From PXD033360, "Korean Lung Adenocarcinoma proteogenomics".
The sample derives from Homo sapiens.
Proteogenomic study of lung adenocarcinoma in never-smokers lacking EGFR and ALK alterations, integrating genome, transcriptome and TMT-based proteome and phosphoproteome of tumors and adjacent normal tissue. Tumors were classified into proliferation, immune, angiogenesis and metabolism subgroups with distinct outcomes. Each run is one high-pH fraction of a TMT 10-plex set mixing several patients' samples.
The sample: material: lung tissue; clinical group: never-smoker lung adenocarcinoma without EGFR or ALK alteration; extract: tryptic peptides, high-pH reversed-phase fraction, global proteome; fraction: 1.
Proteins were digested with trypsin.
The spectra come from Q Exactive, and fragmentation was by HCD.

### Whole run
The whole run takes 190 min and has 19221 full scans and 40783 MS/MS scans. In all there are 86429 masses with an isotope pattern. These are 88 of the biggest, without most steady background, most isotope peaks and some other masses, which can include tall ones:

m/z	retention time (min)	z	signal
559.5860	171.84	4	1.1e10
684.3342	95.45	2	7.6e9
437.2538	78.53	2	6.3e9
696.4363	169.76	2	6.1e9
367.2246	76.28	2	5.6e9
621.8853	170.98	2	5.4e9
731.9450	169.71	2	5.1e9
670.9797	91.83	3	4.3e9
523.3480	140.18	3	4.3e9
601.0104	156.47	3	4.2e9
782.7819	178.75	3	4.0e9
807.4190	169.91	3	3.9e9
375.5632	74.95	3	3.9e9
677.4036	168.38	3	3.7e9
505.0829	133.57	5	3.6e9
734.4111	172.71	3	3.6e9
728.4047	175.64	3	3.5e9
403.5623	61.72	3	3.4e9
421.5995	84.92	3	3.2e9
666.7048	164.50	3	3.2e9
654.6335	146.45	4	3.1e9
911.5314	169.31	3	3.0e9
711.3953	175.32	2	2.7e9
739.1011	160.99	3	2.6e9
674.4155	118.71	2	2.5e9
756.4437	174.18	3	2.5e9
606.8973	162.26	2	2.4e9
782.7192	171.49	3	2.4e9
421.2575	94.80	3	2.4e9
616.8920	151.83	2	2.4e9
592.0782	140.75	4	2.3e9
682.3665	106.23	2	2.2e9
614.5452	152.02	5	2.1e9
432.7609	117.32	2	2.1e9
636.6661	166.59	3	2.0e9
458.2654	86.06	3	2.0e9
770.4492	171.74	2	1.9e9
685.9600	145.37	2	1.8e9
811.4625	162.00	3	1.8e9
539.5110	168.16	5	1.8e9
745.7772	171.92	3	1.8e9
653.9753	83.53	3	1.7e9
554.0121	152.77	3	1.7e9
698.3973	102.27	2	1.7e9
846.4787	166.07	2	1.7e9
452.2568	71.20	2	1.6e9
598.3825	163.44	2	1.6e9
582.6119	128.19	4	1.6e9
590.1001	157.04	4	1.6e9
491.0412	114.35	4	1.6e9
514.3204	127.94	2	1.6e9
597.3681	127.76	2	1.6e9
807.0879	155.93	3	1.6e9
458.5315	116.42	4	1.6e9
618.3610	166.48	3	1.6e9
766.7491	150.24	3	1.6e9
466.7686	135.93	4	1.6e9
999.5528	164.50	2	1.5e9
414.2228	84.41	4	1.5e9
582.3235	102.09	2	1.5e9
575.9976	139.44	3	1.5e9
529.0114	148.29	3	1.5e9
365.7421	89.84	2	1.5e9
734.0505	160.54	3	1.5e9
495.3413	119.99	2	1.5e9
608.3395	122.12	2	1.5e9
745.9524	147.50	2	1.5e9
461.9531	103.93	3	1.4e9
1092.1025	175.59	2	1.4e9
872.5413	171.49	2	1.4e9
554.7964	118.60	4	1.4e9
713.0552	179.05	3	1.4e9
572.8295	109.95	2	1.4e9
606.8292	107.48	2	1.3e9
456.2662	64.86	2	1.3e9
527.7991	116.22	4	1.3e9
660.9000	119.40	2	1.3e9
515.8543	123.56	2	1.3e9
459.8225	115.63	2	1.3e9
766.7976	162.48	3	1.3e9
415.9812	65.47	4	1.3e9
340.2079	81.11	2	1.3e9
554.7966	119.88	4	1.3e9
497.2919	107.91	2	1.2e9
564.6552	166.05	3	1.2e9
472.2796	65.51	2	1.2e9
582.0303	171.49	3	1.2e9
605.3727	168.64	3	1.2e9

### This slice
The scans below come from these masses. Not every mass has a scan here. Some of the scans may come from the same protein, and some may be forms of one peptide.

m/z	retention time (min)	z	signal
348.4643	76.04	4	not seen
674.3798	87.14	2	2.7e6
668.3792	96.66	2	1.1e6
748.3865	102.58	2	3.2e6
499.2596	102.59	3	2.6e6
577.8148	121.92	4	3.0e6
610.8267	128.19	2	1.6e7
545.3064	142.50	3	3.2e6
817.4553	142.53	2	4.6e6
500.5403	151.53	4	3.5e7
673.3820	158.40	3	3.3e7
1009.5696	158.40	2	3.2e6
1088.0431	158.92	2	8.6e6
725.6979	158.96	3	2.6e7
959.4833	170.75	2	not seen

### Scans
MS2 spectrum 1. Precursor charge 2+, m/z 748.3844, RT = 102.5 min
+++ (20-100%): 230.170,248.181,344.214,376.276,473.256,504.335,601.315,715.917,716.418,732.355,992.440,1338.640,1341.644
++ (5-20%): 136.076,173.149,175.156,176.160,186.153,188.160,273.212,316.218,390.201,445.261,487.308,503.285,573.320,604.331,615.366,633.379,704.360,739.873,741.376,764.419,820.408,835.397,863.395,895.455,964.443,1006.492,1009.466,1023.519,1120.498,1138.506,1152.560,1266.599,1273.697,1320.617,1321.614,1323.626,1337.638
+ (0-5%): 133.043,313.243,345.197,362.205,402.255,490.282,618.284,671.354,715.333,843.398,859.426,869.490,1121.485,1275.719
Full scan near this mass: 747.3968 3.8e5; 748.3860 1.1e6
Sequence: (tmt)-NEQMMEQK(tmt) (99%)
Marked peaks: 230.170 -> intact tag | 316.218 -> a1 | 344.214 -> b1 | 376.276 -> y1 | 445.261 -> a2 | 473.256 -> b2 | 487.308 -> y2-NH3 | 504.335 -> y2 | 573.320 -> a3 | 601.315 -> b3 | 615.366 -> y3-H2O | 633.379 -> y3 | 704.360 -> a4 | 715.333 -> b4-NH3 | 732.355 -> b4 | 739.873 -> prec-NH3++ | 764.419 -> y4 | 835.397 -> a5 | 863.395 -> b5 | 895.455 -> y5 | 964.443 -> a6 | 992.440 -> b6 | 1006.492 -> y6-NH3 | 1023.519 -> y6 | 1120.498 -> b7 | 1152.560 -> y7

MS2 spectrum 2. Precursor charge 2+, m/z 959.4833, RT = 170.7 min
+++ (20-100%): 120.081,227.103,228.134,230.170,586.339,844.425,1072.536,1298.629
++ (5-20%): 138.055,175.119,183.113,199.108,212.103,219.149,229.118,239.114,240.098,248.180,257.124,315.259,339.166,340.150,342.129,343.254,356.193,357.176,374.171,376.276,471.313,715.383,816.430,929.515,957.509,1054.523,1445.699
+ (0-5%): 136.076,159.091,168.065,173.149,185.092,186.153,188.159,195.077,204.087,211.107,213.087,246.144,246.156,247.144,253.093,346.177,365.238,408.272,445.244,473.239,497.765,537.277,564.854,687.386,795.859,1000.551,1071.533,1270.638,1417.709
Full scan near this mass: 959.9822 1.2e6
Sequence: (tmt)-LQDEELDPEFVQQV (99%)
Marked peaks: 120.081 -> imm. F | 185.092 -> internal DP-CO | 199.108 -> internal PE-CO | 213.087 -> internal DP | 219.149 -> internal FV-CO | 227.103 -> internal PE | 228.134 -> y2-H2O | 229.118 -> y2-NH3 | 230.170 -> intact tag | 246.144 -> y2 | 247.144 -> internal FV | 257.124 -> internal QQ | 315.259 -> a1 | 342.129 -> internal DPE | 343.254 -> b1 | 356.193 -> y3-H2O | 357.176 -> y3-NH3 | 374.171 -> internal PEF | 471.313 -> b2 | 473.239 -> internal PEFV | 586.339 -> b3 | 687.386 -> a4 | 715.383 -> b4 | 816.430 -> a5 | 844.425 -> b5 | 929.515 -> a6 | 957.509 -> b6 | 1054.523 -> b7-H2O | 1072.536 -> b7 | 1270.638 -> a9 | 1298.629 -> b9 | 1417.709 -> a10 | 1445.699 -> b10

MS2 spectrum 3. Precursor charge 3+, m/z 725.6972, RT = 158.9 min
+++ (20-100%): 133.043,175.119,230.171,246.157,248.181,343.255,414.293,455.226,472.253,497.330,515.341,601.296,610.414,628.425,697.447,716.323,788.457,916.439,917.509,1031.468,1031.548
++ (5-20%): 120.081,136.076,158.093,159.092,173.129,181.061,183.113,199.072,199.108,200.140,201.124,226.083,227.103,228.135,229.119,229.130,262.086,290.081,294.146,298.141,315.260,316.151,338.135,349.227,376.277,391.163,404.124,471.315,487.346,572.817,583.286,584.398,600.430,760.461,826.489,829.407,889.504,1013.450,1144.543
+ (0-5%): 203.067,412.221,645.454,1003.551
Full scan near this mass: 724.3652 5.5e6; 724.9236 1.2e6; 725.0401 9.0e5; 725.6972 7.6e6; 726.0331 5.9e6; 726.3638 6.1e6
Sequence: (tmt)-IATLC(cam)ENLDSLDEPEAR (99%)
Marked peaks: 133.043 -> imm. C(cam) | 158.093 -> y1-NH3 | 173.129 -> internal SL-CO | 175.119 -> y1 | 183.113 -> internal SL-H2O | 199.108 -> internal EP-CO | 200.140 -> internal NL-CO | 201.124 -> internal SL | 203.067 -> internal DS | 227.103 -> internal EP | 228.135 -> internal NL | 229.119 -> internal LD | 229.130 -> y2-NH3 | 230.171 -> intact tag | 246.157 -> y2 | 262.086 -> internal C(cam)E-CO | 290.081 -> internal C(cam)E | 298.141 -> internal PEA | 315.260 -> a1 | 316.151 -> internal LDS | 343.255 -> b1 | 404.124 -> internal C(cam)EN | 414.293 -> b2 | 455.226 -> y4-NH3 | 472.253 -> y4 | 487.346 -> a3 | 497.330 -> b3-H2O | 515.341 -> b3 | 583.286 -> y5-H2O | 600.430 -> a4 | 601.296 -> y5 | 610.414 -> b4-H2O | 628.425 -> b4 | 716.323 -> y6 | 760.461 -> a5 | 788.457 -> b5 | 829.407 -> y7 | 916.439 -> y8 | 1003.551 -> a7 | 1013.450 -> y9-H2O | 1031.468 -> y9 | 1031.548 -> b7 | 1144.543 -> y10

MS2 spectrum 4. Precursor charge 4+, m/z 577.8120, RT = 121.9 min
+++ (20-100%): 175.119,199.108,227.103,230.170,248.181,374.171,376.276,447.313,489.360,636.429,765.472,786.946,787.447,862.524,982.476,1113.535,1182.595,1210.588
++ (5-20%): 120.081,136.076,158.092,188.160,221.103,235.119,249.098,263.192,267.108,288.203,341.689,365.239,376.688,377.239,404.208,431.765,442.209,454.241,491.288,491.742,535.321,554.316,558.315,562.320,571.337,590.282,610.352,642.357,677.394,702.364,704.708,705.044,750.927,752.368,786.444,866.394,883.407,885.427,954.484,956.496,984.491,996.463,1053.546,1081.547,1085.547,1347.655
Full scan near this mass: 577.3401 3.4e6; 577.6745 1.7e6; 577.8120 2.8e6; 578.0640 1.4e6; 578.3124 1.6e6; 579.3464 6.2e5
Sequence: VPEARPNSMVVEHPEFLK(tmt) (90%)
Marked peaks: 120.081 -> imm. F | 230.170 -> intact tag | 374.171 -> internal PEF | 376.276 -> y1 | 431.765 -> y5++ | 454.241 -> internal PEAR | 489.360 -> y2 | 491.288 -> y6-H2O++ | 491.742 -> b9++ | 636.429 -> y3 | 704.708 -> y16+++ | 705.044 -> y16+++ iso1 | 765.472 -> y4 | 862.524 -> y5 | 954.484 -> a9 | 982.476 -> b9 | 1053.546 -> a10 | 1081.547 -> b10

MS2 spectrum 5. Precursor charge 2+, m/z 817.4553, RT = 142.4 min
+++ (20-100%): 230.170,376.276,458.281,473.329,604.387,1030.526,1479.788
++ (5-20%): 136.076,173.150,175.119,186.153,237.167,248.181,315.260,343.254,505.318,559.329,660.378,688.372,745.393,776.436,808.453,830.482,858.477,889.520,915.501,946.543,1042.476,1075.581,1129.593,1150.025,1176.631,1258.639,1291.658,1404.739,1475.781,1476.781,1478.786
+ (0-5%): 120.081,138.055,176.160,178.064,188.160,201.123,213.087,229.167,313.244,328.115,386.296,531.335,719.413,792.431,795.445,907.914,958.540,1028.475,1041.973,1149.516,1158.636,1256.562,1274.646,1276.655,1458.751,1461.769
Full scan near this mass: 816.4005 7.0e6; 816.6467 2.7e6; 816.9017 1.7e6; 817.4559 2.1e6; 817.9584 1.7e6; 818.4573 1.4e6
Sequence: (tmt)-LDTEGLGDVEK(tmt) (99%)
Marked peaks: 230.170 -> intact tag | 315.260 -> a1 | 343.254 -> b1 | 376.276 -> y1 | 458.281 -> b2 | 505.318 -> y2 | 531.335 -> a3 | 559.329 -> b3 | 604.387 -> y3 | 660.378 -> a4 | 688.372 -> b4 | 719.413 -> y4 | 745.393 -> b5 | 776.436 -> y5 | 808.453 -> prec-H2O++ | 830.482 -> a6 | 858.477 -> b6 | 889.520 -> y6 | 915.501 -> b7 | 946.543 -> y7 | 1030.526 -> b8 | 1075.581 -> y8 | 1129.593 -> b9 | 1176.631 -> y9 | 1258.639 -> b10 | 1291.658 -> y10

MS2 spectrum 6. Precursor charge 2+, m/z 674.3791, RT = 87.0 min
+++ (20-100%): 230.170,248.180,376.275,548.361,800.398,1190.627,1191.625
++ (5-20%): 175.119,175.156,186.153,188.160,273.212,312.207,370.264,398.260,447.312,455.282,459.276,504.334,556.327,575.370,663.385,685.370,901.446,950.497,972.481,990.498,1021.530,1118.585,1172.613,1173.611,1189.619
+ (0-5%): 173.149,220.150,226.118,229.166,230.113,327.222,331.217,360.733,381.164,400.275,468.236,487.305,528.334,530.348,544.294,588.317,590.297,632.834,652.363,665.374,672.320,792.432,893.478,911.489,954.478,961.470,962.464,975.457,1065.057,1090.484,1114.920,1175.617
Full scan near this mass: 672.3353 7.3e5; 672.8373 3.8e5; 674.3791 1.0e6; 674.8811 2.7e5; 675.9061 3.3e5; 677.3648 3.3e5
Sequence: (tmt)-PAGTEDTAK(tmt) (99%)
Marked peaks: 230.113 -> internal AGT | 230.170 -> intact tag | 327.222 -> b1 | 370.264 -> a2 | 376.275 -> y1 | 398.260 -> b2 | 447.312 -> y2 | 455.282 -> b3 | 528.334 -> a4 | 530.348 -> y3-H2O | 548.361 -> y3 | 556.327 -> b4 | 663.385 -> y4 | 665.374 -> prec-H2O++ | 685.370 -> b5 | 792.432 -> y5 | 800.398 -> b6 | 893.478 -> y6 | 901.446 -> b7 | 950.497 -> y7 | 954.478 -> b8-H2O | 972.481 -> b8 | 1021.530 -> y8

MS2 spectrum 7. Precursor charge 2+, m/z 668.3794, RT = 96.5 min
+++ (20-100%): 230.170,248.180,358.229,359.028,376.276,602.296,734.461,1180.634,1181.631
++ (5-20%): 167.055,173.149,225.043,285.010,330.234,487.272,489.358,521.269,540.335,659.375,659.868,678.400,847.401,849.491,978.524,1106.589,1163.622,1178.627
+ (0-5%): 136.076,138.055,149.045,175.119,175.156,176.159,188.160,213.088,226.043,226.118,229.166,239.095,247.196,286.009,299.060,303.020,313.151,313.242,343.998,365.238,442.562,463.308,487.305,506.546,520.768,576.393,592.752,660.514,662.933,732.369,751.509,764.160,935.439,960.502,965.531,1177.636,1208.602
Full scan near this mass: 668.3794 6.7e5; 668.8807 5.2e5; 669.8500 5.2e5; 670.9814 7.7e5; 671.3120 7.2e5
Sequence: (tmt)-QEDGTSLK(tmt) (99%)
Marked peaks: 230.170 -> intact tag | 330.234 -> a1 | 358.229 -> b1 | 376.276 -> y1 | 487.272 -> b2 | 489.358 -> y2 | 576.393 -> y3 | 602.296 -> b3 | 659.375 -> prec-H2O++ | 659.868 -> prec-NH3++ | 734.461 -> y5 | 847.401 -> b6 | 849.491 -> y6 | 978.524 -> y7

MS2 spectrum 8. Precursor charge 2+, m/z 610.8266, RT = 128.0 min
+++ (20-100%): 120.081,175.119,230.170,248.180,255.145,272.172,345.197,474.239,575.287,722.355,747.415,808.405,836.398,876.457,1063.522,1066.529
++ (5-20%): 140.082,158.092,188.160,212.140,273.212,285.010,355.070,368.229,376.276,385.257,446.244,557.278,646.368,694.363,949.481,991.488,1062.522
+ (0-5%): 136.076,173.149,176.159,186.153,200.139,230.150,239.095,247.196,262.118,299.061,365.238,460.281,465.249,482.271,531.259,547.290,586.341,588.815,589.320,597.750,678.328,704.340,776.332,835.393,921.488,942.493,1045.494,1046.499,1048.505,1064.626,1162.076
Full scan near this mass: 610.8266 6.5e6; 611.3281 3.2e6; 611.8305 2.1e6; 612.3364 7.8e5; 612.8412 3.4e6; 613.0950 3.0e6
Sequence: (tmt)-DETFNLPR (99%)
Marked peaks: 120.081 -> imm. F | 158.092 -> y1-NH3 | 175.119 -> y1 | 230.170 -> intact tag | 255.145 -> y2-NH3 | 262.118 -> internal FN | 272.172 -> y2 | 345.197 -> b1 | 368.229 -> y3-NH3 | 385.257 -> y3 | 446.244 -> a2 | 474.239 -> b2 | 482.271 -> y4-NH3 | 547.290 -> a3 | 557.278 -> b3-H2O | 575.287 -> b3 | 646.368 -> y5 | 694.363 -> a4 | 704.340 -> b4-H2O | 722.355 -> b4 | 747.415 -> y6 | 808.405 -> a5 | 836.398 -> b5 | 876.457 -> y7 | 921.488 -> a6 | 949.481 -> b6

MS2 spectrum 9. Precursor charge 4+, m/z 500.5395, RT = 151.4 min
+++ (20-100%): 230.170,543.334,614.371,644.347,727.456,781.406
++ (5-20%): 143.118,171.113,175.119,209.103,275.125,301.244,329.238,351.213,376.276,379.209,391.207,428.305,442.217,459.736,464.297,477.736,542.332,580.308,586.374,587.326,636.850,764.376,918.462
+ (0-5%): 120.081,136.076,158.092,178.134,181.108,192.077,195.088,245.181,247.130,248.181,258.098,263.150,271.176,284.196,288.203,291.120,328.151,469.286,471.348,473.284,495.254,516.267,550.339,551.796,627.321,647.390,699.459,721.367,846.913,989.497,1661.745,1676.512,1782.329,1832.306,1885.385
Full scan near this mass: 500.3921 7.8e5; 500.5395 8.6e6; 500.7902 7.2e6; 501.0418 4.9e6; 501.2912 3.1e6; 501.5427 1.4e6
Sequence: (tmt)-VVDAILGLAHHGNGQLR (99%)
Marked peaks: 143.118 -> internal LG-CO | 158.092 -> y1-NH3 | 171.113 -> internal LG | 175.119 -> y1 | 181.108 -> internal AH-CO | 195.088 -> internal HG | 209.103 -> internal AH | 230.170 -> intact tag | 247.130 -> internal HH-CO | 271.176 -> y2-NH3 | 275.125 -> internal HH | 284.196 -> internal ILG | 288.203 -> y2 | 301.244 -> a1 | 329.238 -> b1 | 379.209 -> internal GLAH | 391.207 -> y7++ | 428.305 -> b2 | 459.736 -> y8++ | 473.284 -> y4 | 495.254 -> y9++ | 543.334 -> b3 | 551.796 -> y10++ | 580.308 -> y11++ | 586.374 -> a4 | 587.326 -> y5 | 614.371 -> b4 | 627.321 -> y6-NH3 | 636.850 -> y12++ | 644.347 -> y6 | 699.459 -> a5 | 727.456 -> b5 | 764.376 -> y7-NH3 | 781.406 -> y7 | 918.462 -> y8 | 989.497 -> y9

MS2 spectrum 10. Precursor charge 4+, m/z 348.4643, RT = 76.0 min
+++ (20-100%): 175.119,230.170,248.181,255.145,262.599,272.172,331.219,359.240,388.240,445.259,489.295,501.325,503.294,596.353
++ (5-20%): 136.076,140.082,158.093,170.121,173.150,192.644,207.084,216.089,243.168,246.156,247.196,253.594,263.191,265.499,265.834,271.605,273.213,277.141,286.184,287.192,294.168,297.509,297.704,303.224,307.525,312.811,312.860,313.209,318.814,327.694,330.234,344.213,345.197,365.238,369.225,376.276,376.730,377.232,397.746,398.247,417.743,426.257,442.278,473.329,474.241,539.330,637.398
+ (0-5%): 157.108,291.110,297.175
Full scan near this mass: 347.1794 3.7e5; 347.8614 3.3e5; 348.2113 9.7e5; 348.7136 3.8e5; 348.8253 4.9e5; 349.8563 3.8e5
Sequence: (tmt)-TGLHRGPGLPR via the M+1 peak (99%)
Marked peaks: 157.108 -> y1-H2O | 158.093 -> y1-NH3 | 175.119 -> y1 | 230.170 -> intact tag | 255.145 -> y2-NH3 | 265.499 -> b5+++ | 265.834 -> b5+++ iso1 | 272.172 -> y2 | 294.168 -> internal HR | 297.175 -> y8+++ | 297.509 -> y8+++ iso1 | 303.224 -> a1 | 331.219 -> b1 | 376.730 -> y7++ | 377.232 -> y7++ iso1 | 388.240 -> b2 | 397.746 -> b5++ | 398.247 -> b5++ iso1 | 417.743 -> b6-NH3++ | 426.257 -> b6++ | 442.278 -> y4 | 445.259 -> y8++ | 473.329 -> a3 | 501.325 -> b3 | 503.294 -> b8++ | 539.330 -> y5 | 596.353 -> y6

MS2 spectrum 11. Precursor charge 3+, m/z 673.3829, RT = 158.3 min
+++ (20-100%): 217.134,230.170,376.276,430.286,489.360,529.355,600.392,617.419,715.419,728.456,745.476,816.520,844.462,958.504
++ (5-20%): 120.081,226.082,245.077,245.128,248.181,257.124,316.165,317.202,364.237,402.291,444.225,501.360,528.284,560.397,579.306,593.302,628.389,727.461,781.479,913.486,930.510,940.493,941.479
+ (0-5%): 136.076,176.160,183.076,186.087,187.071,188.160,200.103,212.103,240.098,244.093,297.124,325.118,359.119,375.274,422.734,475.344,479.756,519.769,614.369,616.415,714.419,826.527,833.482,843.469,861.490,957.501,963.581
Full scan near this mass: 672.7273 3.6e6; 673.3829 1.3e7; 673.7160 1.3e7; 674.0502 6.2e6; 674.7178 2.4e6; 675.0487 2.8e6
Sequence: (tmt)-SLVADENPFAQGALK(tmt) (99%)
Marked peaks: 120.081 -> imm. F | 186.087 -> internal QG | 187.071 -> internal AD | 200.103 -> internal AQ | 212.103 -> internal NP | 217.134 -> internal PF-CO | 226.082 -> internal EN-H2O | 230.170 -> intact tag | 244.093 -> internal EN | 245.077 -> internal DE | 245.128 -> internal PF | 257.124 -> internal AQG | 316.165 -> internal PFA | 317.202 -> b1 | 359.119 -> internal DEN | 376.276 -> y1 | 402.291 -> a2 | 430.286 -> b2 | 444.225 -> internal PFAQ | 489.360 -> y2 | 501.360 -> a3 | 529.355 -> b3 | 560.397 -> y3 | 600.392 -> b4 | 617.419 -> y4 | 715.419 -> b5 | 728.456 -> y5-NH3 | 745.476 -> y5 | 816.520 -> y6 | 844.462 -> b6 | 930.510 -> a7 | 940.493 -> b7-H2O | 941.479 -> b7-NH3 | 958.504 -> b7 | 963.581 -> y7

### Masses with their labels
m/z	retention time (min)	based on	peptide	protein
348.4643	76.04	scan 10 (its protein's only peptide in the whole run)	(tmt)-TGLHRGPGLPR via the M+1 peak	PPP1R9B (rests on one peptide)
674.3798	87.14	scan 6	(tmt)-PAGTEDTAK(tmt)	GSN
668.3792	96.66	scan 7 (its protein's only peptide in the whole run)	(tmt)-QEDGTSLK(tmt)	MERTK (rests on one peptide)
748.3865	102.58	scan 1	(tmt)-NEQMMEQK(tmt)	GBP1
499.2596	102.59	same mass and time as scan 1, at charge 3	(tmt)-NEQMMEQK(tmt)	GBP1
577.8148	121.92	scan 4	VPEARPNSMVVEHPEFLK(tmt)	GSN
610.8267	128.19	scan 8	(tmt)-DETFNLPR	GBP1
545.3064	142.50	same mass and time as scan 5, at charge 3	(tmt)-LDTEGLGDVEK(tmt)	GBP1 (or a close relative)
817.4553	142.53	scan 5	(tmt)-LDTEGLGDVEK(tmt)	GBP1 (or a close relative)
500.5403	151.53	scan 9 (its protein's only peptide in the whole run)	(tmt)-VVDAILGLAHHGNGQLR	CARS2 (rests on one peptide)
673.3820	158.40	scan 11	(tmt)-SLVADENPFAQGALK(tmt)	GSN
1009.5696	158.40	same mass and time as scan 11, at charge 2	(tmt)-SLVADENPFAQGALK(tmt)	GSN
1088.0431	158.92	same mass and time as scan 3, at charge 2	(tmt)-IATLC(cam)ENLDSLDEPEAR	AP1B1
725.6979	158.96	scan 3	(tmt)-IATLC(cam)ENLDSLDEPEAR	AP1B1
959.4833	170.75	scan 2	(tmt)-LQDEELDPEFVQQV	GBP1 (or a close relative)

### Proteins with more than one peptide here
- Scans 1, 2, 5 and 8: 4 peptides of Guanylate-binding protein 1 (GBP1, P32455). These scans cover residues 96-106, 216-223, 253-266 and 513-520 of its 592 residues. 2 of the peptides could also come from a close relative.
- Scans 4, 6 and 11: 3 peptides of Gelsolin (GSN, P06396). These scans cover residues 44-61, 281-289 and 313-327 of its 782 residues.